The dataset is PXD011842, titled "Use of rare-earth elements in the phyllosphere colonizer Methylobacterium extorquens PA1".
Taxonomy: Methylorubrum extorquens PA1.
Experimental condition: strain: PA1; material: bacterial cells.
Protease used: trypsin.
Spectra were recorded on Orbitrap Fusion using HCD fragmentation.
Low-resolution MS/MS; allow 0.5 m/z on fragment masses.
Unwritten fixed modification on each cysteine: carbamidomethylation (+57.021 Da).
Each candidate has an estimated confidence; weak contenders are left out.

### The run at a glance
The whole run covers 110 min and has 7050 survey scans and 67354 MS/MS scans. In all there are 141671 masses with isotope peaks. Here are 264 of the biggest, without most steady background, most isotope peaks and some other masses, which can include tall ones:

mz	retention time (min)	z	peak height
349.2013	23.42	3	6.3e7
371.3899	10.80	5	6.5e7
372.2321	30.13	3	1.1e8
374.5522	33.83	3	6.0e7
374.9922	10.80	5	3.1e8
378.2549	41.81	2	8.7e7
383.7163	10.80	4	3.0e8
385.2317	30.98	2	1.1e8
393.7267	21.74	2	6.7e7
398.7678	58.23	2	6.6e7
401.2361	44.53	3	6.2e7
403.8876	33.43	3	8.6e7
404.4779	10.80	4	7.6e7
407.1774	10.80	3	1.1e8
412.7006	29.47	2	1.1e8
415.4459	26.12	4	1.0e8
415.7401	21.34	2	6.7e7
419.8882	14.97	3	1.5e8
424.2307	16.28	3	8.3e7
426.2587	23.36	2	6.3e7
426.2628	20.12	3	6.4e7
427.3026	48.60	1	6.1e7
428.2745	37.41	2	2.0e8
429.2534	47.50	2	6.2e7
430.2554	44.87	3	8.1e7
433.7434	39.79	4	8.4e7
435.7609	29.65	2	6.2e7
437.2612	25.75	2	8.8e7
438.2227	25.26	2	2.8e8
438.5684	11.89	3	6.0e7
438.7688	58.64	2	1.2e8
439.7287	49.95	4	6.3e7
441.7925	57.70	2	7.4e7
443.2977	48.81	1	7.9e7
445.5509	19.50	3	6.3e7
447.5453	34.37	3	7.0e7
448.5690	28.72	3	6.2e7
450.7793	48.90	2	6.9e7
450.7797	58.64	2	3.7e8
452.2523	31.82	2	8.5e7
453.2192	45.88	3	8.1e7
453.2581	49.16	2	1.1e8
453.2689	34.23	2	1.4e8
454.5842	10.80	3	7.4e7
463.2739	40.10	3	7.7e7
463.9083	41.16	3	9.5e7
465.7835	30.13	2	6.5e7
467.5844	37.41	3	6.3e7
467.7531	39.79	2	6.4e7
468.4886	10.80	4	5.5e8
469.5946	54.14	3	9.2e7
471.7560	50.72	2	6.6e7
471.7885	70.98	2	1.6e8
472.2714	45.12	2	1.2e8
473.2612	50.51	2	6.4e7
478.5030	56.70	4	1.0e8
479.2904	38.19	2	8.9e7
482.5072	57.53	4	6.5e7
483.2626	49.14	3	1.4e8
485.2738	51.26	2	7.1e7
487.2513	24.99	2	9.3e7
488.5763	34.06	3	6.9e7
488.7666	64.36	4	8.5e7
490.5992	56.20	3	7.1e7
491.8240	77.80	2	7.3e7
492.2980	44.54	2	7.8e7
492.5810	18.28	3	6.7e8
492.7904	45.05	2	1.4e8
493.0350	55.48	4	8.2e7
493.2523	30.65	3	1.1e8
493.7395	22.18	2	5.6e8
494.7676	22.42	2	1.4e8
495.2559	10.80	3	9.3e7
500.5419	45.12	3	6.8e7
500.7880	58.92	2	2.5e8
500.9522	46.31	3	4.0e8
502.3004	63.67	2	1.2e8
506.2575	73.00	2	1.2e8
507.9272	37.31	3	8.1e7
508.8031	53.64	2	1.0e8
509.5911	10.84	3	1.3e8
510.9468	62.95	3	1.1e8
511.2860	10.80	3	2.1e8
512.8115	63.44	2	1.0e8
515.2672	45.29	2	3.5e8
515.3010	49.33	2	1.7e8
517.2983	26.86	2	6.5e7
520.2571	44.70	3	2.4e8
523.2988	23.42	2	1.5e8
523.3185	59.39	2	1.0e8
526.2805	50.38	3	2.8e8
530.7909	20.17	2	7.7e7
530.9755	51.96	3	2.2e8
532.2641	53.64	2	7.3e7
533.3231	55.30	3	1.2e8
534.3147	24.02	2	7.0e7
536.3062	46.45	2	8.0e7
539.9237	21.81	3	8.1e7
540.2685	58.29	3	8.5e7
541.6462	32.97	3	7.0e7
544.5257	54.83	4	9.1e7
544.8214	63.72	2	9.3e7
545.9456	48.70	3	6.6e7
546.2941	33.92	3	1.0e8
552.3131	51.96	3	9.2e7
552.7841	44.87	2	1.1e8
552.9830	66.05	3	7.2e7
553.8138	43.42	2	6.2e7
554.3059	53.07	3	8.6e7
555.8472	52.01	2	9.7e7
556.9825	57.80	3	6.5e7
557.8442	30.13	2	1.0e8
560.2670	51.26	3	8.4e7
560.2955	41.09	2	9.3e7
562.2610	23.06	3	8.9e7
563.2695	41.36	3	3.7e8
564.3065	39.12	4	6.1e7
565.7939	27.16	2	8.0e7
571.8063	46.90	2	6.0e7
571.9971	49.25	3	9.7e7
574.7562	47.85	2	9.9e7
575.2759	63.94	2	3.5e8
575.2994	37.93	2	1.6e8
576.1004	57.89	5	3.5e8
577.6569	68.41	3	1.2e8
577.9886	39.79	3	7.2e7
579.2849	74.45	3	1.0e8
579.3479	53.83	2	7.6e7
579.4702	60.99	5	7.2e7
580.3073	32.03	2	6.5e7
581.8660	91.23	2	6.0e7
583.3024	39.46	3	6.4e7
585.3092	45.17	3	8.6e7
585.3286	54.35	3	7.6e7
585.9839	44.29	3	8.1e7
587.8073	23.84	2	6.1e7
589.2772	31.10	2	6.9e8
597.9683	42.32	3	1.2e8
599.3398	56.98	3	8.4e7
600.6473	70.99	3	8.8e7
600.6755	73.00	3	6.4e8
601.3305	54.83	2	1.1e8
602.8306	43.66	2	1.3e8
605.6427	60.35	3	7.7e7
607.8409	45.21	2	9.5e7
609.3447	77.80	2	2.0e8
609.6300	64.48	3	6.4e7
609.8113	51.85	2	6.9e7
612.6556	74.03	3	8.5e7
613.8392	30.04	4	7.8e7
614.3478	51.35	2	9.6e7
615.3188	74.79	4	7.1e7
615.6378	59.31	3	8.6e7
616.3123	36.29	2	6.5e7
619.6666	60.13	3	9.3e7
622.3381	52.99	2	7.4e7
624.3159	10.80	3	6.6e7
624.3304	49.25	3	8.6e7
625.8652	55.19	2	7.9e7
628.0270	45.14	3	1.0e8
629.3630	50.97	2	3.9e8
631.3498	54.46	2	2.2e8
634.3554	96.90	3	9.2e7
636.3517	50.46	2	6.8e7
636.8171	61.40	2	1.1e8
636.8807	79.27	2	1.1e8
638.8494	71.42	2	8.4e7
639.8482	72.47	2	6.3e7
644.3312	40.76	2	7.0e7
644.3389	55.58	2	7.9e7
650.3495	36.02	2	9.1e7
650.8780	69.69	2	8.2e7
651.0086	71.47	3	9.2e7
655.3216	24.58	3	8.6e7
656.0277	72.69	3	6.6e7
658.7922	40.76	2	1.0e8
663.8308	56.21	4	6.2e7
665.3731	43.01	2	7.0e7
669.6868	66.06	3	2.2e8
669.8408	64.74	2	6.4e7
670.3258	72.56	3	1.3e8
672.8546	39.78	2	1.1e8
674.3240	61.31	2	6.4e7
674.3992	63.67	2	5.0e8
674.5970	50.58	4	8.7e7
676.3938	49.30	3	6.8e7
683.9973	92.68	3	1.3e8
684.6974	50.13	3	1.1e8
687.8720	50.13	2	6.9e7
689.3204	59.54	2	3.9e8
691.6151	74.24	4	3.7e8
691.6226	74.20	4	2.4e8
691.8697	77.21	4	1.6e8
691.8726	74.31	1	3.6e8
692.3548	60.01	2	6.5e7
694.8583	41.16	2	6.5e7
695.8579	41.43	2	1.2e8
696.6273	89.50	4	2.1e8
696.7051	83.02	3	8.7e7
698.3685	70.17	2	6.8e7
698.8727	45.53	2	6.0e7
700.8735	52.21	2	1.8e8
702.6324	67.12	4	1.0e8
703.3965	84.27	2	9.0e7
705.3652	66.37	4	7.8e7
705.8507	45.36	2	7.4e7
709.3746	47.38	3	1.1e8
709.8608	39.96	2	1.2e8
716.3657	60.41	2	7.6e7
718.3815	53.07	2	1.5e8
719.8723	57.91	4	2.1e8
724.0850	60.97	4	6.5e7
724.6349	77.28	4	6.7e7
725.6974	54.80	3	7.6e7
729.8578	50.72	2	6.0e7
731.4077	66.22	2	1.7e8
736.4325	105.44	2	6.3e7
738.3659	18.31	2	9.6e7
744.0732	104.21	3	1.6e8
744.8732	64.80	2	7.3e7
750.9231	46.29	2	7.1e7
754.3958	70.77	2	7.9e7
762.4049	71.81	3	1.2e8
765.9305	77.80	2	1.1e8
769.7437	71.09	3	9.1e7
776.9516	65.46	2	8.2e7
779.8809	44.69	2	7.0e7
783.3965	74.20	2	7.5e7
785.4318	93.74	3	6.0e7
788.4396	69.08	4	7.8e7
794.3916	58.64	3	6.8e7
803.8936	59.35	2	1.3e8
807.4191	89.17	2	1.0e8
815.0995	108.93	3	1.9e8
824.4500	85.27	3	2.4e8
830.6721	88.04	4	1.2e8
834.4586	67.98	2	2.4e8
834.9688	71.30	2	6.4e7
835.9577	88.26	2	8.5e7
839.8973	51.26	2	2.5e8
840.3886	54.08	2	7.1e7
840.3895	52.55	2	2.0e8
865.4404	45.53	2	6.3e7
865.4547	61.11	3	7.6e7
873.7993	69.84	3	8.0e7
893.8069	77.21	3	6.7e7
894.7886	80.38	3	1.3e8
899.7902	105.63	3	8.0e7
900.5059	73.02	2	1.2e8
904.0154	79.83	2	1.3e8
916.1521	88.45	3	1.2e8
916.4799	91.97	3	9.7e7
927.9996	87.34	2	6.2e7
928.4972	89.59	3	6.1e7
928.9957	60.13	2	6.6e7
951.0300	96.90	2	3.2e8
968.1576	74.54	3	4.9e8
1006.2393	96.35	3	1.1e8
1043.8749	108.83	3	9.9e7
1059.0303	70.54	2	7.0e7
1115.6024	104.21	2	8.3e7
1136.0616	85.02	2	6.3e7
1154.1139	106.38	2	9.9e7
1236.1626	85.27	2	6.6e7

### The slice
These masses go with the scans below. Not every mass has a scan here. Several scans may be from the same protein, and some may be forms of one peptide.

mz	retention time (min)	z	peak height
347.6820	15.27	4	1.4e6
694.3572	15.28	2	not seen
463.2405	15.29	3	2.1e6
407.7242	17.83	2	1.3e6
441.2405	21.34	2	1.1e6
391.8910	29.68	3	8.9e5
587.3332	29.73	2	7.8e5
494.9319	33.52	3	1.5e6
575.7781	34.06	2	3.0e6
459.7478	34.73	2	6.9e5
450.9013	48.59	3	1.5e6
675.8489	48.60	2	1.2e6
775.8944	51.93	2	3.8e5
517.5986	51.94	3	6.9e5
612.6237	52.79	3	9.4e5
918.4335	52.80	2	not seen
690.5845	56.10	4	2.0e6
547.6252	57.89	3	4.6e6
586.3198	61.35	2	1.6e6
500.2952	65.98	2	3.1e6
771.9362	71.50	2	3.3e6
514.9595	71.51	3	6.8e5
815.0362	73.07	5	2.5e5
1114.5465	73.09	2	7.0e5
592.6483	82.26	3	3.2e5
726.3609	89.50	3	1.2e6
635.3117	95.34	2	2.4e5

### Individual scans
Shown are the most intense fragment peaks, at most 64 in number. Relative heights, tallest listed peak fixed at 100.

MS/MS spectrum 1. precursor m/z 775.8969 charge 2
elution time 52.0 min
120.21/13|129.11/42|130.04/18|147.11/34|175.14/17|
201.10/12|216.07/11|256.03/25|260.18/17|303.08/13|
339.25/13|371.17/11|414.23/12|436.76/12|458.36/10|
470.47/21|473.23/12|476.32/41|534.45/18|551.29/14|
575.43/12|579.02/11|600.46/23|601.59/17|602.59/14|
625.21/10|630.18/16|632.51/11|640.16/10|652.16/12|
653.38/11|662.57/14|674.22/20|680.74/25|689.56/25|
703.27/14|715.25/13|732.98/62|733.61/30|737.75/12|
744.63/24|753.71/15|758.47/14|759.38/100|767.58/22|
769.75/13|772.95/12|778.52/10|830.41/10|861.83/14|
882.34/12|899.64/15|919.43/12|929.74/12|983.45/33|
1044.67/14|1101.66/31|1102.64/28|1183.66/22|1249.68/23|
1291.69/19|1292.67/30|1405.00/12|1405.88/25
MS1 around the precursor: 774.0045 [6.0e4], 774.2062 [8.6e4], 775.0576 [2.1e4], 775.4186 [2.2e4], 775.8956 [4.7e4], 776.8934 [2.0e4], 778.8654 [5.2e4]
Ranking:
1) SSQFGDDVDRALLK [99%]
Protein: Arginine--tRNA ligase (argS, A9W7L3, Methylorubrum extorquens)
Annotation: 120.21 [immonium F]; 129.11 [y1-H2O]; 147.11 [y1 or a2]; 175.14 [b2]; 260.18 [y2]; 303.08 [b3]; 551.29 [y10++]; 600.46 [y5]; 1044.67 [y9]; 1101.66 [y10]; 1291.69 [b12]

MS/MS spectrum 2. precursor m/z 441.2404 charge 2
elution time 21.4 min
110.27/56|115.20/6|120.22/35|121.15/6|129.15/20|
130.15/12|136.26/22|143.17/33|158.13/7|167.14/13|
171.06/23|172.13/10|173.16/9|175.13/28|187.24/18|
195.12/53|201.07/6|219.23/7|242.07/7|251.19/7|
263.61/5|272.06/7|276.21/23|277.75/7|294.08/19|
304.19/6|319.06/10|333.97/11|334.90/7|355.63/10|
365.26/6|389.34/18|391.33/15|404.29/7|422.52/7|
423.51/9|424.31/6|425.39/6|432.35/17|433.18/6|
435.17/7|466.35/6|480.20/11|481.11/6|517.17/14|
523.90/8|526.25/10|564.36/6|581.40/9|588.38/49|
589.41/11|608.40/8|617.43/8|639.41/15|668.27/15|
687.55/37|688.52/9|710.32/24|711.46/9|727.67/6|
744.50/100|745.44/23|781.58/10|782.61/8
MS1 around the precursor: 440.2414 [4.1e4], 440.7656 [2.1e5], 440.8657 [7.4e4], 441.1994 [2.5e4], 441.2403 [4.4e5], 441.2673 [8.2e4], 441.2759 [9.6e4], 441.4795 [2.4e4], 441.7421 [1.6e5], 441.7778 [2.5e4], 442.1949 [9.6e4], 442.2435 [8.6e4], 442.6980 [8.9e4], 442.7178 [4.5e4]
Ranking:
1) HGVAGWVR [99%]
Protein: acylphosphatase (acyP, A0A2N9APY7, Methylorubrum extorquens)
Annotation: 158.13 [y1-NH3]; 167.14 [a2]; 175.13 [y1]; 195.12 [b2]; 276.21 [b3-H2O]; 294.08 [b3]; 365.26 [b4]; 404.29 [b5-H2O]; 432.35 [prec-H2O++]; 517.17 [y4]; 588.38 [y5]; 589.41 [y5 M+1]; 608.40 [b6]; 687.55 [y6]; 688.52 [y6 M+1]; 744.50 [y7]; 745.44 [y7 M+1]

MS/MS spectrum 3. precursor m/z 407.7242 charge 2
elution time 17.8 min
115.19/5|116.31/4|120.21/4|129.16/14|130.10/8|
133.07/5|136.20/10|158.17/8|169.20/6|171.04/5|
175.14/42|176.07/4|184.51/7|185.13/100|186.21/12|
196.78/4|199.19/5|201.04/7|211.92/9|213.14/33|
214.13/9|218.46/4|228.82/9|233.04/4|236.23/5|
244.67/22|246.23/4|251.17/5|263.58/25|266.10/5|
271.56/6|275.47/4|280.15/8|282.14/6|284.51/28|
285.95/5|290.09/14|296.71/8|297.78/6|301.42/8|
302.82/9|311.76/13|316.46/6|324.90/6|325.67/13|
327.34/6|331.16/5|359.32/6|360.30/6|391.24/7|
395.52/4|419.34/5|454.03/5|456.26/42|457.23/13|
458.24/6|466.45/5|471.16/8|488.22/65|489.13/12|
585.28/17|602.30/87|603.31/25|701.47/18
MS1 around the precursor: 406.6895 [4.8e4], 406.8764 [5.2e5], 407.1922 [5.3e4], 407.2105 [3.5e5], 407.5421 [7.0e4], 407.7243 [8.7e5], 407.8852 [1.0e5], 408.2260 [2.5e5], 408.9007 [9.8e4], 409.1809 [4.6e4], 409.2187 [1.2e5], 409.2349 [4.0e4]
Ranking:
1) IVNPTDR [99%]
Protein: Arginine--tRNA ligase (argS, A9W7L3, Methylorubrum extorquens)
Annotation: 158.17 [y1-NH3]; 175.14 [y1]; 185.13 [a2]; 213.14 [b2]; 244.67 [y4++]; 290.09 [y2]; 327.34 [b3]; 391.24 [y3]; 488.22 [y4]; 489.13 [y4 M+1]; 585.28 [y5-NH3]; 602.30 [y5]; 603.31 [y5 M+1]; 701.47 [y6]

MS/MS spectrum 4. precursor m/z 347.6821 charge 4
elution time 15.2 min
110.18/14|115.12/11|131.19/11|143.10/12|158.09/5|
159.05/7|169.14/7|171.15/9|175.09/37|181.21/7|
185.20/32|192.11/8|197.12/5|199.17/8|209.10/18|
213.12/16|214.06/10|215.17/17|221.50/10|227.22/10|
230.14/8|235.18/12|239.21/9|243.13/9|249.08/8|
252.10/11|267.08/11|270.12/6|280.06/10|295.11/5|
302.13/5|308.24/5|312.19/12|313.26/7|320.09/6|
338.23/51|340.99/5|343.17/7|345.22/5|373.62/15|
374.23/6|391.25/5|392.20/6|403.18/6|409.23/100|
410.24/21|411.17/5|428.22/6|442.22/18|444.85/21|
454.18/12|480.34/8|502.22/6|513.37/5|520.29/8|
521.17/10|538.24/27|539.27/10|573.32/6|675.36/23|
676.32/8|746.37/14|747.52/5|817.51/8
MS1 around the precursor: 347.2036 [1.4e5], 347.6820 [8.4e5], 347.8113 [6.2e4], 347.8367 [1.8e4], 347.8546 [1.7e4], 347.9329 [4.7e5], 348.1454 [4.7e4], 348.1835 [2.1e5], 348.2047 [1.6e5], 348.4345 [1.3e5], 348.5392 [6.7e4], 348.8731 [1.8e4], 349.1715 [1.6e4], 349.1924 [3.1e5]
Ranking:
1) VLESAAAAHEPHR [99%]
Protein: Arginine--tRNA ligase (argS, A9W7L3, Methylorubrum extorquens)
Annotation: 110.18 [immonium H]; 158.09 [y1-NH3]; 175.09 [y1]; 185.20 [a2]; 213.12 [b2]; 295.11 [y2-NH3]; 312.19 [y2]; 338.23 [y5++]; 373.62 [y6++]; 391.25 [y3-H2O]; 392.20 [y3-NH3]; 409.23 [y3]; 410.24 [y3 M+1]; 444.85 [y8++]; 480.34 [y9++]; 520.29 [y4-H2O]; 538.24 [y4]; 539.27 [y4 M+1]; 675.36 [y5]; 676.32 [y5 M+1]; 746.37 [y6]; 747.52 [y6 M+1]; 817.51 [y7]

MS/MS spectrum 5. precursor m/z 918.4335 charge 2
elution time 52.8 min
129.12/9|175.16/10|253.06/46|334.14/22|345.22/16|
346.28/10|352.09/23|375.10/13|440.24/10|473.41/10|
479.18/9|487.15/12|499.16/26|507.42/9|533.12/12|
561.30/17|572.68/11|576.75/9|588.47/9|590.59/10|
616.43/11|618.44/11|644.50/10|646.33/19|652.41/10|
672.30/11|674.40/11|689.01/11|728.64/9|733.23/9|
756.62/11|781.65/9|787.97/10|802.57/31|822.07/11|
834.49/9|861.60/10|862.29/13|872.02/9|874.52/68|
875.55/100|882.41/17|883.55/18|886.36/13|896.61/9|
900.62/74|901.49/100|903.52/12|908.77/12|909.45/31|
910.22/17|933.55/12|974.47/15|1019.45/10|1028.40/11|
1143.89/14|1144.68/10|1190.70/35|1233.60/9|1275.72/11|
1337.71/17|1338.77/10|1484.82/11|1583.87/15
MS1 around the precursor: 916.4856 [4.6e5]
Ranking:
1) HDVFFSEATLQGENGGK [99%]
Protein: Arginine--tRNA ligase (argS, A9W7L3, Methylorubrum extorquens)
Annotation: 129.12 [y1-H2O]; 253.06 [b2]; 334.14 [b3-H2O]; 352.09 [b3]; 375.10 [y4]; 487.15 [y5-NH3]; 499.16 [b4]; 561.30 [y6]; 618.44 [a5]; 646.33 [b5]; 672.30 [y7-NH3]; 733.23 [b6]; 802.57 [y8]; 834.49 [a7]; 862.29 [b7]; 886.36 [y9-NH3]; 903.52 [y9]; 909.45 [prec-H2O++]; 933.55 [b8]; 974.47 [y10]; 1190.70 [y12]; 1275.72 [b11]; 1337.71 [y13]; 1338.77 [y13 M+1]; 1484.82 [y14]; 1583.87 [y15]

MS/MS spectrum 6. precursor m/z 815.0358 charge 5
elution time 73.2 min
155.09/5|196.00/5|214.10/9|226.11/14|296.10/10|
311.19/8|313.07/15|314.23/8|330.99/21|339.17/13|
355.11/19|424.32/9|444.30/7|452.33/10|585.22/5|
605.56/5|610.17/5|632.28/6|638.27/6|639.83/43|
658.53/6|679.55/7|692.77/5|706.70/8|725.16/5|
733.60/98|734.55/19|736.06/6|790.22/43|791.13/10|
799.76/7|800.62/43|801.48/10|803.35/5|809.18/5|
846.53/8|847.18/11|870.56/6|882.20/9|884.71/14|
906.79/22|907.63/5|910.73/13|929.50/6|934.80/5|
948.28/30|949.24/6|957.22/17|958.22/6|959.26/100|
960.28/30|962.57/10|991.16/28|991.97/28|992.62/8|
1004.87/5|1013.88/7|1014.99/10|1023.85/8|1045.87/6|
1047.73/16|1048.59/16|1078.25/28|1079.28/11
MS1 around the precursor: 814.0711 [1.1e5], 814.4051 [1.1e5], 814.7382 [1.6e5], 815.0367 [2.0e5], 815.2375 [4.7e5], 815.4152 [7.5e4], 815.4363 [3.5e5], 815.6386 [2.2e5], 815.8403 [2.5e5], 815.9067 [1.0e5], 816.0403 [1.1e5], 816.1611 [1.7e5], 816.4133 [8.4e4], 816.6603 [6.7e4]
Ranking:
1) LVTVHEPIRPAEGAEPDTLEPGAILPAEGEIELAAGRPR [90%]
Protein: urease (BK022_15365, A0A1S1P5S9, Methylorubrum extorquens)
Annotation: 296.10 [b3-H2O]; 639.83 [y19+++]; 679.55 [b6]; 733.60 [y14++]; 736.06 [b14++]; 790.22 [y15++]; 800.62 [b15++]; 846.53 [y16++]; 882.20 [y17++]; 906.79 [b17++]; 910.73 [y18++ or y27+++]; 957.22 [b18++]; 959.26 [y19++]; 1013.88 [b19++]; 1023.85 [y20++]; 1078.25 [b20++]

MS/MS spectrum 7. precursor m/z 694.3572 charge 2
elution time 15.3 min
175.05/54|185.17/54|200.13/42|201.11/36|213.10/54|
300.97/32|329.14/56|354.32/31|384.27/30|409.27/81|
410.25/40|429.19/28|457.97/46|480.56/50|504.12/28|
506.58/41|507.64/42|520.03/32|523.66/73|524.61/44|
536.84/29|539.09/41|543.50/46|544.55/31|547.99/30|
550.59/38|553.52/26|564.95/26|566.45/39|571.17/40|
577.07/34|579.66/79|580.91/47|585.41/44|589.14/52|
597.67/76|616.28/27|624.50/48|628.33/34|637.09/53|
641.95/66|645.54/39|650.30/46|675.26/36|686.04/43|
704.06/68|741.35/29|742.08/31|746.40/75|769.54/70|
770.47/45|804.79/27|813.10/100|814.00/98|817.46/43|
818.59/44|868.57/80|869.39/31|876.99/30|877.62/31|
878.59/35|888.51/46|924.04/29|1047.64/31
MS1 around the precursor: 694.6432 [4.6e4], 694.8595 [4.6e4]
The same neutral mass as scan 4, at another charge and at about the same time. Recurring here: scan 4's b2, y1, y3, y5, y6 and y7.
Ranking:
1) VLESAAAAHEPHR [99%]
Protein: Arginine--tRNA ligase (argS, A9W7L3, Methylorubrum extorquens)
Annotation: 175.05 [y1]; 185.17 [a2]; 213.10 [b2]; 409.27 [y3]; 429.19 [b4]; 553.52 [b6-H2O]; 571.17 [b6]; 675.26 [y5]; 746.40 [y6]; 817.46 [y7]; 888.51 [y8]

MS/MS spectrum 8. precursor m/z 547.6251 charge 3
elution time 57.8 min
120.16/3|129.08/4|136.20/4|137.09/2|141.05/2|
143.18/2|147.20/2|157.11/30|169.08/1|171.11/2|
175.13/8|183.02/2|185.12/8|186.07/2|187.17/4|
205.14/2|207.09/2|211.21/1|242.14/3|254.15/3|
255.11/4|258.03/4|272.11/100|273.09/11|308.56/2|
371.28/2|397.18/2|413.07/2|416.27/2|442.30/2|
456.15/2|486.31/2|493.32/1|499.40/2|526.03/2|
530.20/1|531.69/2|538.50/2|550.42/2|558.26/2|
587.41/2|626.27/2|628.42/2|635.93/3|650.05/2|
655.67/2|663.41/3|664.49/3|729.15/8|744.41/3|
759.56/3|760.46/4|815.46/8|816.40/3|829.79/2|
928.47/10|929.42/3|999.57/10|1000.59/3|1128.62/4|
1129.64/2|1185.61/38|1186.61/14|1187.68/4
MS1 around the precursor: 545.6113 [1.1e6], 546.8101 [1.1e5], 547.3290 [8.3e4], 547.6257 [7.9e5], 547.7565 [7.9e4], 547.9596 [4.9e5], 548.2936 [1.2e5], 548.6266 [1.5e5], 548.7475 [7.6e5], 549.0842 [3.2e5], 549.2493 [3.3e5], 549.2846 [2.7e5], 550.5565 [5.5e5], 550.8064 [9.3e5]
Ranking:
1) ALGEALAEELRTDPR [99%]
Protein: Arginine--tRNA ligase (argS, A9W7L3, Methylorubrum extorquens)
Annotation: 157.11 [a2 or y1-H2O]; 175.13 [y1]; 185.12 [b2]; 242.14 [b3]; 254.15 [y2-H2O]; 255.11 [y2-NH3]; 272.11 [y2]; 371.28 [b4]; 635.93 [y11++]; 729.15 [y13++]

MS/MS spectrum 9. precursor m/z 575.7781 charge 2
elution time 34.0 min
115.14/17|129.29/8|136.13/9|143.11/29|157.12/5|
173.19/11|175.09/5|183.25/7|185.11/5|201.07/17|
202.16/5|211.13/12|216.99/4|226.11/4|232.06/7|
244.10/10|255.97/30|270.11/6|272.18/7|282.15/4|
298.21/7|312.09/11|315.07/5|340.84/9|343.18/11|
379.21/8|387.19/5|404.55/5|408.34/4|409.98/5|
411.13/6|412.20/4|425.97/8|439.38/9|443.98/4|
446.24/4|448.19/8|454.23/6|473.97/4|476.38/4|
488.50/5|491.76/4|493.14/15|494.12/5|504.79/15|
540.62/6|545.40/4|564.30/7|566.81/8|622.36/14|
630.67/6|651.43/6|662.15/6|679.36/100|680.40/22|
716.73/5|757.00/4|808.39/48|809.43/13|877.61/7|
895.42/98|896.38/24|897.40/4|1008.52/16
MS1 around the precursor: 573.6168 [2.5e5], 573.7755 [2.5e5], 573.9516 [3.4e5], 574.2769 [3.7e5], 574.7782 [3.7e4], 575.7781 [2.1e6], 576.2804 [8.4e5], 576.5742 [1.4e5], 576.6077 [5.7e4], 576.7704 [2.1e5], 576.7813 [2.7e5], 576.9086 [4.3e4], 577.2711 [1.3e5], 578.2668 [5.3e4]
Ranking:
1) AALSEGENFGR [99%]
Protein: Arginine--tRNA ligase (argS, A9W7L3, Methylorubrum extorquens)
Annotation: 115.14 [a2]; 143.11 [b2]; 157.12 [y1-H2O]; 175.09 [y1]; 232.06 [y2]; 343.18 [b4]; 379.21 [y3]; 439.38 [y8-H2O++]; 448.19 [y8++]; 454.23 [b5-H2O]; 493.14 [y4]; 494.12 [y4 M+1]; 504.79 [y9++]; 566.81 [prec-H2O++]; 622.36 [y5]; 679.36 [y6]; 680.40 [y6 M+1]; 808.39 [y7]; 809.43 [y7 M+1]; 895.42 [y8]; 896.38 [y8 M+1]; 1008.52 [y9]

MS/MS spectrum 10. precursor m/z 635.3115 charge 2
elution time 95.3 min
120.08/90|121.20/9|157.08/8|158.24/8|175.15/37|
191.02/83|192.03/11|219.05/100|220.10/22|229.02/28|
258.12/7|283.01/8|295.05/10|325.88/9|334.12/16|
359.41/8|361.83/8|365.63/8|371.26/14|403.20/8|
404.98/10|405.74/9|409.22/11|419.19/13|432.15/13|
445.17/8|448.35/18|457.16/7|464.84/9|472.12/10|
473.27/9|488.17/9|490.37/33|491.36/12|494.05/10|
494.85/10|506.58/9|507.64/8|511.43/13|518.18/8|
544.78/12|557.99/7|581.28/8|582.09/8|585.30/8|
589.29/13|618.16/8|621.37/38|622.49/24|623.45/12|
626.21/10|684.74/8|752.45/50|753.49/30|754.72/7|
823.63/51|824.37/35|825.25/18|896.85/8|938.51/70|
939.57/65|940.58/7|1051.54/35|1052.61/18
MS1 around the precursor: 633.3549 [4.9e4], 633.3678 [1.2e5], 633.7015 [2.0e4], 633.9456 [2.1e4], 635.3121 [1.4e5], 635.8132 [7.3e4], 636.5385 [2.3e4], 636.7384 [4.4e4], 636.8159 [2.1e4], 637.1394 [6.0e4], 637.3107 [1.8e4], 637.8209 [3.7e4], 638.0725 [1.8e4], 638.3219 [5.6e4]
Ranking:
1) FAIDAMMAMIR [99%]
Protein: Arginine--tRNA ligase (argS, A9W7L3, Methylorubrum extorquens)
Annotation: 157.08 [y1-H2O]; 175.15 [y1]; 191.02 [a2]; 219.05 [b2]; 419.19 [y3 or a4]; 490.37 [y4]; 491.36 [y4 M+1]; 518.18 [b5]; 621.37 [y5]; 626.21 [prec-H2O++]; 752.45 [y6]; 753.49 [y6 M+1]; 823.63 [y7]; 938.51 [y8]; 1051.54 [y9]; 1052.61 [y9 M+1]

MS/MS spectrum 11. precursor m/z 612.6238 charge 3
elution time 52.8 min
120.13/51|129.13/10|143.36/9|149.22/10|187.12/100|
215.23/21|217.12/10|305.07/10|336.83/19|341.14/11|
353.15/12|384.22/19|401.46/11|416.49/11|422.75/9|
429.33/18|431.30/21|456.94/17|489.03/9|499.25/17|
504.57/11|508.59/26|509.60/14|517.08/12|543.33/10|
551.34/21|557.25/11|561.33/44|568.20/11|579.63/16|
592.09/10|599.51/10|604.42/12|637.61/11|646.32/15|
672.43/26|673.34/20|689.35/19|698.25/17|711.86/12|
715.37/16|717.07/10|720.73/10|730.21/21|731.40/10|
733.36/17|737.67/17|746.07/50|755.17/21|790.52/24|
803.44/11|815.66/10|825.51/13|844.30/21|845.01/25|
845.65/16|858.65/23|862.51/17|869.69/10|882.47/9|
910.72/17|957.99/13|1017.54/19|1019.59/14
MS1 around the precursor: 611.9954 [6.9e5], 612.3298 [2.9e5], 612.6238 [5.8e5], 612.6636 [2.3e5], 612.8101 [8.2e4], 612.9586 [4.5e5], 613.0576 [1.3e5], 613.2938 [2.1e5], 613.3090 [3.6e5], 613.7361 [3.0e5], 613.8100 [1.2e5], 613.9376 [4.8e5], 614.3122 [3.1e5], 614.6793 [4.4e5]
Same neutral mass as scan 5, in a different charge state and at about the same time. Shared peaks include scan 5's b4, b5, b6, b7 and y6.
Ranking:
1) HDVFFSEATLQGENGGK [99%]
Protein: Arginine--tRNA ligase (argS, A9W7L3, Methylorubrum extorquens)
Annotation: 120.13 [immonium F]; 129.13 [y1-H2O]; 187.12 [y2-NH3]; 499.25 [b4]; 543.33 [y6-H2O or y11-H2O++]; 561.33 [y6]; 646.32 [b5]; 689.35 [y7]; 715.37 [b6-H2O]; 733.36 [b6]; 845.65 [b16++]; 862.51 [b7]

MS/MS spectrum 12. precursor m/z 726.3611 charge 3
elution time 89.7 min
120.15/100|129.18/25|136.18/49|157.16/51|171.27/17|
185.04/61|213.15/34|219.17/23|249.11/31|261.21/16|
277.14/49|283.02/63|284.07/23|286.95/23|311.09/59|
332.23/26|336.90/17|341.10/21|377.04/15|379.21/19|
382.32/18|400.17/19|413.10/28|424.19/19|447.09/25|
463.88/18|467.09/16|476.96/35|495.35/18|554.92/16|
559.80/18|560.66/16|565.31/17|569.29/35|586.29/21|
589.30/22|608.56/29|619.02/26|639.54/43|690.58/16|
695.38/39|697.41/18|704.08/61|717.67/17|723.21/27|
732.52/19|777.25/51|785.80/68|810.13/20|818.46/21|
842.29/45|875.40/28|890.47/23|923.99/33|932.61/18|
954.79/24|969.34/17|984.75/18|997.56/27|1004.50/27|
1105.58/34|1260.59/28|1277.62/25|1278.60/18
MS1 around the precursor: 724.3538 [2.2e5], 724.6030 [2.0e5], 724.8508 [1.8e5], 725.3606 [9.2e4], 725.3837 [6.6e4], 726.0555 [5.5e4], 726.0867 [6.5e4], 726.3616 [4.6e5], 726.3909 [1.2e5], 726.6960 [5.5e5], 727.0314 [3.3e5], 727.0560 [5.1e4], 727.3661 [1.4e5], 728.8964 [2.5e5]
Ranking:
1) IAFYLYETASSLHSFWNK [99%]
Protein: Arginine--tRNA ligase (argS, A9W7L3, Methylorubrum extorquens)
Annotation: 120.15 [immonium F]; 129.18 [y1-H2O]; 136.18 [immonium Y]; 157.16 [a2]; 185.04 [b2]; 261.21 [y2]; 332.23 [b3]; 447.09 [y3]; 495.35 [b4]; 608.56 [b5]; 639.54 [y11++]; 704.08 [y12++]; 785.80 [y13++]; 818.46 [y6]; 842.29 [y14++]; 1105.58 [y9]; 1277.62 [y11]; 1278.60 [y11 M+1]

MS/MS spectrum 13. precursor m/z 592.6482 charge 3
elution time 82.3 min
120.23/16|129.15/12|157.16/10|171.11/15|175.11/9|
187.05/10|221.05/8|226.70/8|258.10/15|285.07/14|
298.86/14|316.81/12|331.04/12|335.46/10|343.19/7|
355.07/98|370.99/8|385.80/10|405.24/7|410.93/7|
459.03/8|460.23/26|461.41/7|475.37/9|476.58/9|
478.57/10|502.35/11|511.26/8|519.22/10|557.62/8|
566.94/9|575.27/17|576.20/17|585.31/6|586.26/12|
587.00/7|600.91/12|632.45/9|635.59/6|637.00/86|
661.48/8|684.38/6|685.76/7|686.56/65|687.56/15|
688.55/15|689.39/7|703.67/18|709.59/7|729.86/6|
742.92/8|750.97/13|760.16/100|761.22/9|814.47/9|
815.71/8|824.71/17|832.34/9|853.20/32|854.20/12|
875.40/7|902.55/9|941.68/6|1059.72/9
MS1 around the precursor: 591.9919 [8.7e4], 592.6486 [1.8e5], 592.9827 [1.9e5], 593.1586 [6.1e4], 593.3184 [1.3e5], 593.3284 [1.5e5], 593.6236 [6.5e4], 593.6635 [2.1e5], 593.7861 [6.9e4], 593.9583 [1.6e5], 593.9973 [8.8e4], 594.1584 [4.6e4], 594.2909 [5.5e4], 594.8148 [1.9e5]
Ranking:
1) AGEFVTLRDVIDEVGR [99%]
Protein: Arginine--tRNA ligase (argS, A9W7L3, Methylorubrum extorquens)
Annotation: 120.23 [immonium F]; 129.15 [b2]; 175.11 [y1]; 258.10 [b3]; 331.04 [y3]; 405.24 [b4]; 460.23 [y4]; 461.41 [y4 M+1]; 575.27 [y5]; 586.26 [y10++]; 637.00 [y11++]; 686.56 [y12++]; 688.55 [y6]; 689.39 [y6 M+1]; 760.16 [y13++]; 824.71 [y14++]; 853.20 [y15++]; 902.55 [y8]

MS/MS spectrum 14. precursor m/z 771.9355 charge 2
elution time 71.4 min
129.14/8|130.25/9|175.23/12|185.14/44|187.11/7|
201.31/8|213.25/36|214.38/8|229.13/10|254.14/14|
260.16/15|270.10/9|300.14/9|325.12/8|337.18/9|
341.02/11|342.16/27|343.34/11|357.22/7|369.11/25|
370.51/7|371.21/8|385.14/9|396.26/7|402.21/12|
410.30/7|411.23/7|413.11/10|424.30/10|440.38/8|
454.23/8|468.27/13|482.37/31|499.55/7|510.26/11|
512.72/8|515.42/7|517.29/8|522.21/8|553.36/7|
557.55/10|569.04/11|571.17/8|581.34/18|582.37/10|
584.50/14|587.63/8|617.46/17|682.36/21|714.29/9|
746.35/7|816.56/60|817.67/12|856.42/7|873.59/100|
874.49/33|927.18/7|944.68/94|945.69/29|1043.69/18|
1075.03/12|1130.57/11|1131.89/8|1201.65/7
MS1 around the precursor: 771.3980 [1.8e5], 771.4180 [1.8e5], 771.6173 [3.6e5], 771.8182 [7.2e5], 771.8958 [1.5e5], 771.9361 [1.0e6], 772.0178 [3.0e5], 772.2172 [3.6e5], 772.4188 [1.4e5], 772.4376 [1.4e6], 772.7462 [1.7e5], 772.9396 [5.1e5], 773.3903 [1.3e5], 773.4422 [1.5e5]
Ranking:
1) IVEASVAGPGFINLR [99%]
Protein: Arginine--tRNA ligase (argS, A9W7L3, Methylorubrum extorquens)
Annotation: 175.23 [y1]; 185.14 [a2]; 213.25 [b2]; 342.16 [b3]; 396.26 [b4-NH3]; 402.21 [y3]; 482.37 [b5-H2O]; 515.42 [y4]; 581.34 [b6-H2O]; 816.56 [y7]; 817.67 [y7 M+1]; 873.59 [y8]; 874.49 [y8 M+1]; 944.68 [y9]; 945.69 [y9 M+1]; 1043.69 [y10]; 1130.57 [y11]; 1201.65 [y12]

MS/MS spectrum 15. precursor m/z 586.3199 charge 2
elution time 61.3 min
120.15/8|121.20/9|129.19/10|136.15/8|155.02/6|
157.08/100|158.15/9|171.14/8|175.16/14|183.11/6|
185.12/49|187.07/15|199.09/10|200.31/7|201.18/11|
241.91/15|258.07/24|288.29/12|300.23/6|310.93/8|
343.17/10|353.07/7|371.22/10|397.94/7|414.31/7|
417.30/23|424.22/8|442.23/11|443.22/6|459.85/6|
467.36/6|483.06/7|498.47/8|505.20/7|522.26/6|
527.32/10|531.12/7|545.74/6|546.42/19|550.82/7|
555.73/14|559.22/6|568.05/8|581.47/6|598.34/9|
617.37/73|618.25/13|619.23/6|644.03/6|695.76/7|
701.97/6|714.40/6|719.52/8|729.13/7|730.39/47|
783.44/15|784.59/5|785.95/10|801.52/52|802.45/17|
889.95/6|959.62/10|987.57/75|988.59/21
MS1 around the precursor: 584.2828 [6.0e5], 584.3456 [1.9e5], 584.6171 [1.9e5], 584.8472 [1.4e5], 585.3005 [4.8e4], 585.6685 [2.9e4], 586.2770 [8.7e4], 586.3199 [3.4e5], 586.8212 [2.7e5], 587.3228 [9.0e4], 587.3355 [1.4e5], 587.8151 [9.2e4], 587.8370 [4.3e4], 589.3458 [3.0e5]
Against scan 8, this peptide measures about 469.23 Da lighter. The peaks in common include scan 8's b2, b4 and y1.
Ranking:
1) ALGEALAEELR [99%]
Protein: Arginine--tRNA ligase (argS, A9W7L3, Methylorubrum extorquens)
Annotation: 157.08 [a2 or y1-H2O]; 175.16 [y1]; 185.12 [b2]; 288.29 [y2]; 343.17 [a4]; 371.22 [b4]; 414.31 [a5]; 417.30 [y3]; 424.22 [b5-H2O]; 442.23 [b5]; 527.32 [a6]; 546.42 [y4]; 550.82 [y10++]; 617.37 [y5]; 618.25 [y5 M+1]; 730.39 [y6]; 783.44 [y7-H2O]; 784.59 [y7-H2O M+1]; 801.52 [y7]; 802.45 [y7 M+1]; 987.57 [y9]; 988.59 [y9 M+1]

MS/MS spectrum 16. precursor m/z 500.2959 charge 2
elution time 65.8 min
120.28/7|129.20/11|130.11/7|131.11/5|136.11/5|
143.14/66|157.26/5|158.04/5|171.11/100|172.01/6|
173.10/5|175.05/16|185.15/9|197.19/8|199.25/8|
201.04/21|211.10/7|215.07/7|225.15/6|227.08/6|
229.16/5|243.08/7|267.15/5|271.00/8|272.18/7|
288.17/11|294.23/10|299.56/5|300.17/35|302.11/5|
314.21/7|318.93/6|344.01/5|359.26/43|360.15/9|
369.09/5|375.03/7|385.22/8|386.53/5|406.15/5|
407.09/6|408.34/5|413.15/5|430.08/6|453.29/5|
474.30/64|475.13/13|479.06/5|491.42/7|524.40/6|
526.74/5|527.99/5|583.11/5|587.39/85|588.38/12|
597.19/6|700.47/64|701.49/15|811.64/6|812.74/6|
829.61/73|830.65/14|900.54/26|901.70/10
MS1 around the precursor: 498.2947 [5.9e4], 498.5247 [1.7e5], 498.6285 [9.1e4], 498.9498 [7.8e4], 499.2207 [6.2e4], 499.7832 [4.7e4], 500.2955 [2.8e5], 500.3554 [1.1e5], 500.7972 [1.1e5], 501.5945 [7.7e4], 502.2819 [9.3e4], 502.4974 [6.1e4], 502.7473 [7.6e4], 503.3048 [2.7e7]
Ranking:
1) VAELLDALR [99%]
Protein: Arginine--tRNA ligase (argS, A9W7L3, Methylorubrum extorquens)
Annotation: 143.14 [a2]; 171.11 [b2]; 175.05 [y1]; 288.17 [y2]; 294.23 [y5++]; 300.17 [b3]; 359.26 [y3]; 360.15 [y3 M+1]; 474.30 [y4]; 475.13 [y4 M+1]; 587.39 [y5]; 588.38 [y5 M+1]; 700.47 [y6]; 701.49 [y6 M+1]; 829.61 [y7]; 830.65 [y7 M+1]; 900.54 [y8]; 901.70 [y8 M+1]

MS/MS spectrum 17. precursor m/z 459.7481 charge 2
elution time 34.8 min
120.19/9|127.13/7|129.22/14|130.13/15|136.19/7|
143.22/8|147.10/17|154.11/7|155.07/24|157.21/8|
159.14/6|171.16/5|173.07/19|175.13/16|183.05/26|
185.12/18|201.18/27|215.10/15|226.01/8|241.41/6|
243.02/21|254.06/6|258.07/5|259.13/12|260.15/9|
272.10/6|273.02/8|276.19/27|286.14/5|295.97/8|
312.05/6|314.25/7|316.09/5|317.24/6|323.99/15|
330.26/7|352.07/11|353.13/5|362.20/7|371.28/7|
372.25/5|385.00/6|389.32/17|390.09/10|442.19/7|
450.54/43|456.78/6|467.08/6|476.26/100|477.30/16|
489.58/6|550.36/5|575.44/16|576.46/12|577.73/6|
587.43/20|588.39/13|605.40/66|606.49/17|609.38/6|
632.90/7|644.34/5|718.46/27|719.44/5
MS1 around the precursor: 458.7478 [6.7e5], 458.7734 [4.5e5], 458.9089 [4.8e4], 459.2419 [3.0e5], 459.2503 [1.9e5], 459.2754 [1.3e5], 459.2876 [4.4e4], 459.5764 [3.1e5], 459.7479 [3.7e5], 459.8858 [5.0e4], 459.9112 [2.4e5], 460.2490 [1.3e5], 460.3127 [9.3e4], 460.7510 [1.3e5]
Ranking:
1) EALESLTR [99%]
Protein: Arginine--tRNA ligase (argS, A9W7L3, Methylorubrum extorquens)
Annotation: 157.21 [y1-H2O]; 173.07 [a2]; 175.13 [y1]; 183.05 [b2-H2O]; 201.18 [b2]; 276.19 [y2]; 286.14 [a3]; 314.25 [b3]; 371.28 [y3-H2O]; 389.32 [y3]; 450.54 [prec-H2O++]; 476.26 [y4]; 477.30 [y4 M+1]; 605.40 [y5]; 606.49 [y5 M+1]; 718.46 [y6]; 719.44 [y6 M+1]

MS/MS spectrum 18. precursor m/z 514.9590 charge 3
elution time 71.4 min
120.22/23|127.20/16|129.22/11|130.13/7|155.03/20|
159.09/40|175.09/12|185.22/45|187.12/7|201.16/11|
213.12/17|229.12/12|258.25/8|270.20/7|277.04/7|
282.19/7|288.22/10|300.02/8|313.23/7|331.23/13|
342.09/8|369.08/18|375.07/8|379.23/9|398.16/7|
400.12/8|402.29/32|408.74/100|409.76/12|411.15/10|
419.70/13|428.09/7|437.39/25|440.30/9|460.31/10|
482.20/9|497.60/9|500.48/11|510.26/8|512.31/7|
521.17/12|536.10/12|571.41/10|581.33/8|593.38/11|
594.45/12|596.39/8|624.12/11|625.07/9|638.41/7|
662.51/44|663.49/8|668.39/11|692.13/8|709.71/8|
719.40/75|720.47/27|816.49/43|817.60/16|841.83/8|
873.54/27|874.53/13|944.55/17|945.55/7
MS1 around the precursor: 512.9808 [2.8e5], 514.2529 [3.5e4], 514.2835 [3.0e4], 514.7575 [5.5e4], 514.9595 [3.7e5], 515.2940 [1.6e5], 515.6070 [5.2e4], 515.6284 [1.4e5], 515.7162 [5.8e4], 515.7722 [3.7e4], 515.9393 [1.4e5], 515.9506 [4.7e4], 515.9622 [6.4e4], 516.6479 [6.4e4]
The same neutral mass as scan 14, at another charge and at about the same time. Shared peaks include scan 14's b2, b3, y1, y3, y7, y8 and y9.
Ranking:
1) IVEASVAGPGFINLR [99%]
Protein: Arginine--tRNA ligase (argS, A9W7L3, Methylorubrum extorquens)
Annotation: 120.22 [immonium F]; 175.09 [y1]; 185.22 [a2]; 213.12 [b2]; 258.25 [y4++]; 270.20 [y2-H2O]; 288.22 [y2]; 342.09 [b3]; 402.29 [y3]; 408.74 [y7++]; 437.39 [y8++]; 482.20 [b5-H2O]; 571.41 [b12++]; 581.33 [b6-H2O]; 662.51 [y5]; 663.49 [y5 M+1]; 719.40 [y6]; 720.47 [y6 M+1]; 816.49 [y7]; 817.60 [y7 M+1]; 873.54 [y8]; 874.53 [y8 M+1]; 944.55 [y9]; 945.55 [y9 M+1]

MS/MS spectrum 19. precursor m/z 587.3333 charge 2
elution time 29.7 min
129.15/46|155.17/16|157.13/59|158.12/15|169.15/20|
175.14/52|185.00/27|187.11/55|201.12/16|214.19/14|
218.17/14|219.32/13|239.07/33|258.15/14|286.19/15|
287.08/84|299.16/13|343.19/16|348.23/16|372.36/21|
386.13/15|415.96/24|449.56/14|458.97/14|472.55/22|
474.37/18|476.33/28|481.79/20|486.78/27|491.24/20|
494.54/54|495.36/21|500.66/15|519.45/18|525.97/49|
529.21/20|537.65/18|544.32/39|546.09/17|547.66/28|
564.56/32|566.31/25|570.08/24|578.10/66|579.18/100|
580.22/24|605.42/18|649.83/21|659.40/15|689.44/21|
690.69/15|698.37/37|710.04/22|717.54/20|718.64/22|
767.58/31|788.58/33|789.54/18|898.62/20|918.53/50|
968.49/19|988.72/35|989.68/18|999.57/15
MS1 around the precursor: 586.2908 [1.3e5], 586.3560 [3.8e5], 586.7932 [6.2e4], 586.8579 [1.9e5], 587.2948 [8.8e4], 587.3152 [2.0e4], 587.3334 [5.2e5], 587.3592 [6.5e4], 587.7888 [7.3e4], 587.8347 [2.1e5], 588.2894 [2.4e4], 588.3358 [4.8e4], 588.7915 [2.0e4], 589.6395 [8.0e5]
Against scan 17, this peptide measures about 255.17 Da heavier. The peaks in common include scan 17's y1, y4 and y5.
Ranking:
1) VREALESLTR [99%]
Protein: Arginine--tRNA ligase (argS, A9W7L3, Methylorubrum extorquens)
Annotation: 157.13 [y1-H2O]; 175.14 [y1]; 258.15 [y2-H2O]; 476.33 [y4]; 578.10 [prec-H2O++]; 579.18 [prec-NH3++]; 605.42 [y5]; 698.37 [b6]; 898.62 [b8]; 918.53 [y8]; 999.57 [b9]

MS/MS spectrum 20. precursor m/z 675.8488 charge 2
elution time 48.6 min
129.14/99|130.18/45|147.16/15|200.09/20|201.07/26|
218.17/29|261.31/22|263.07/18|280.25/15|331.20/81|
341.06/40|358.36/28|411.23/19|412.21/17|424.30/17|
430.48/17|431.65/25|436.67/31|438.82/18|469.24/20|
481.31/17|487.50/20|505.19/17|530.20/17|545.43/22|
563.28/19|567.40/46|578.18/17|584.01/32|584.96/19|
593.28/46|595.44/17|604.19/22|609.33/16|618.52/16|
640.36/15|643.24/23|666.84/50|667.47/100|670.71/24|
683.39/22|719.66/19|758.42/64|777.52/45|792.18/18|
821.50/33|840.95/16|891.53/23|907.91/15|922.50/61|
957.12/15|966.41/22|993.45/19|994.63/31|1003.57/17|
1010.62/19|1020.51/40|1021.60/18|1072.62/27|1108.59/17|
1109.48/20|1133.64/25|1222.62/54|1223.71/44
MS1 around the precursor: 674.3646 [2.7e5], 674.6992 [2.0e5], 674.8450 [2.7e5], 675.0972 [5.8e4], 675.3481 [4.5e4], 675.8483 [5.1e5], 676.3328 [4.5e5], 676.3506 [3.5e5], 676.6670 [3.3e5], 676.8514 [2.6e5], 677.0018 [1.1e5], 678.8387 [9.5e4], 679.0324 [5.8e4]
Ranking:
1) KNDATLDFDLAK [99%]
Protein: Arginine--tRNA ligase (argS, A9W7L3, Methylorubrum extorquens)
Annotation: 129.14 [y1-H2O]; 147.16 [y1]; 200.09 [y2-H2O]; 218.17 [y2]; 331.20 [y3]; 411.23 [b4-H2O]; 530.20 [b5]; 567.40 [b10++]; 593.28 [y5]; 643.24 [b6]; 666.84 [prec-H2O++]; 758.42 [b7]; 821.50 [y7]; 922.50 [y8]; 993.45 [y9]; 1020.51 [b9]; 1021.60 [b9 M+1]; 1108.59 [y10]; 1133.64 [b10]; 1222.62 [y11]; 1223.71 [y11 M+1]

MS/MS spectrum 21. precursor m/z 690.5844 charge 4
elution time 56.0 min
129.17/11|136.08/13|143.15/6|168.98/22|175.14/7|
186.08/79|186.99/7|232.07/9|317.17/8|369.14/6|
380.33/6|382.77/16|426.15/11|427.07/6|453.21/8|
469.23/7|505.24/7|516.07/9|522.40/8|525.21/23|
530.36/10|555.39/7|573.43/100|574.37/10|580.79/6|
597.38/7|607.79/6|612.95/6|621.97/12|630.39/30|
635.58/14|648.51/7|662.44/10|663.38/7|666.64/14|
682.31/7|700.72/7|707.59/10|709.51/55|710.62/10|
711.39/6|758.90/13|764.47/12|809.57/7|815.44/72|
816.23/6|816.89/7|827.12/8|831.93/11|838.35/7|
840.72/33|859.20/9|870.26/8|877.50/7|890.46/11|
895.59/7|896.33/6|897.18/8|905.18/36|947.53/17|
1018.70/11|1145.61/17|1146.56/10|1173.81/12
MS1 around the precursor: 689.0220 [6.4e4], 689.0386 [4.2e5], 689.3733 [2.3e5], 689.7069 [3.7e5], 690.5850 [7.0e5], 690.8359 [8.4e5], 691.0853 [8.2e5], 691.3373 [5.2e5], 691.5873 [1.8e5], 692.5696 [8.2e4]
Ranking:
1) GQMPGGPVNIEYVSANPTGPMHVGHGR [99%]
Protein: Arginine--tRNA ligase (argS, A9W7L3, Methylorubrum extorquens)
Annotation: 136.08 [immonium Y]; 168.98 [b2-NH3]; 175.14 [y1]; 186.08 [b2]; 232.07 [y2]; 317.17 [b3]; 369.14 [y3]; 426.15 [y4]; 453.21 [b5-H2O]; 525.21 [y5]; 573.43 [y11++]; 630.39 [y12++]; 662.44 [y6]; 709.51 [y14++]; 758.90 [y15++]; 815.44 [y24+++]; 838.35 [b9]; 840.72 [y16++]; 890.46 [y8]; 905.18 [y17++]; 947.53 [y9]; 1018.70 [y19++]; 1145.61 [y11]; 1146.56 [y11 M+1]; 1173.81 [y23++]

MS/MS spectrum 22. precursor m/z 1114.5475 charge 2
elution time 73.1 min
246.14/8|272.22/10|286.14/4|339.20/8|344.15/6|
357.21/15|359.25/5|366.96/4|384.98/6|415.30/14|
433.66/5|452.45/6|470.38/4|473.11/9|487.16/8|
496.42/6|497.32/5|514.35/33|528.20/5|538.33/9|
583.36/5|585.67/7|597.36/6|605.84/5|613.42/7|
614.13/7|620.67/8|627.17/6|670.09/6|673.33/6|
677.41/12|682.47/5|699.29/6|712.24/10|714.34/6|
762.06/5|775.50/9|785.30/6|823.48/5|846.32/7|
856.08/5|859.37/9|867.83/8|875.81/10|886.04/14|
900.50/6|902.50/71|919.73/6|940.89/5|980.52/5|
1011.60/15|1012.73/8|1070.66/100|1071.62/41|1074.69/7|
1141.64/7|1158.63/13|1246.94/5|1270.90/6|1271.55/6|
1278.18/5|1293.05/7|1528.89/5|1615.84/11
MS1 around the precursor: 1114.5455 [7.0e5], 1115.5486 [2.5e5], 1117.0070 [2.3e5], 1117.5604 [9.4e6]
Ranking:
1) VDGIEVSEEAEPAPGAGFNIRA [99%]
Protein: acylphosphatase (acyP, A0A2N9APY7, Methylorubrum extorquens)
Annotation: 246.14 [y2]; 272.22 [b3]; 357.21 [a4]; 359.25 [y3]; 496.42 [b5-H2O]; 514.35 [b5]; 613.42 [b6]; 677.41 [y6]; 682.47 [b7-H2O]; 902.50 [y9]; 1011.60 [b10-H2O]; 1012.73 [b10-H2O M+1]; 1070.66 [y11]; 1071.62 [y11 M+1]; 1158.63 [b11]; 1528.89 [y15]; 1615.84 [y16]

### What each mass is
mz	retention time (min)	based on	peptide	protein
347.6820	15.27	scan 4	VLESAAAAHEPHR	argS
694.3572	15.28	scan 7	VLESAAAAHEPHR	argS
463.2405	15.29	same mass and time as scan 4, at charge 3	VLESAAAAHEPHR	argS
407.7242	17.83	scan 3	IVNPTDR	argS
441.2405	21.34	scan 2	HGVAGWVR	acyP
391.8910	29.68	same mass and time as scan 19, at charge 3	VREALESLTR	argS
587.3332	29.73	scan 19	VREALESLTR	argS
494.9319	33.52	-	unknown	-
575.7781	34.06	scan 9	AALSEGENFGR	argS
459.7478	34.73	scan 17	EALESLTR	argS
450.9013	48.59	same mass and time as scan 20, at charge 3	KNDATLDFDLAK	argS
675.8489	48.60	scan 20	KNDATLDFDLAK	argS
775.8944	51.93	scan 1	SSQFGDDVDRALLK	argS
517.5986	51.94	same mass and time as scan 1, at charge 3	SSQFGDDVDRALLK	argS
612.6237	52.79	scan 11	HDVFFSEATLQGENGGK	argS
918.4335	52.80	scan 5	HDVFFSEATLQGENGGK	argS
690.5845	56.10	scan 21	GQMPGGPVNIEYVSANPTGPMHVGHGR	argS
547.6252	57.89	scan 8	ALGEALAEELRTDPR	argS
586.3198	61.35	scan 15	ALGEALAEELR	argS
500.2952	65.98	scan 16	VAELLDALR	argS
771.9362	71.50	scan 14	IVEASVAGPGFINLR	argS
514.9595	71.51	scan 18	IVEASVAGPGFINLR	argS
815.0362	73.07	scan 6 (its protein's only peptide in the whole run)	LVTVHEPIRPAEGAEPDTLEPGAILPAEGEIELAAGRPR	urease (A0A1S1P5S9) (rests on one peptide)
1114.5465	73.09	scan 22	VDGIEVSEEAEPAPGAGFNIRA	acyP
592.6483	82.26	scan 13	AGEFVTLRDVIDEVGR	argS
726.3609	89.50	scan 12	IAFYLYETASSLHSFWNK	argS
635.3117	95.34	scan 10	FAIDAMMAMIR	argS

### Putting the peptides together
- Scans 1, 3, 4, 5, 7, 8, 9, 10, 11, 12, 13, 14, 15, 16, 17, 18, 19, 20 and 21: 16 peptides of Arginine--tRNA ligase (argS, A9W7L3, Methylorubrum extorquens). These scans cover residues 11-20, 64-93, 105-142, 235-245, 255-280, 311-324, 402-417, 428-439, 507-537 and 546-552 of its 585 residues.
- Scans 2 and 22: 2 peptides of acylphosphatase (acyP, A0A2N9APY7, Methylorubrum extorquens). These scans cover residues 32-39 and 73-94 of its 94 residues.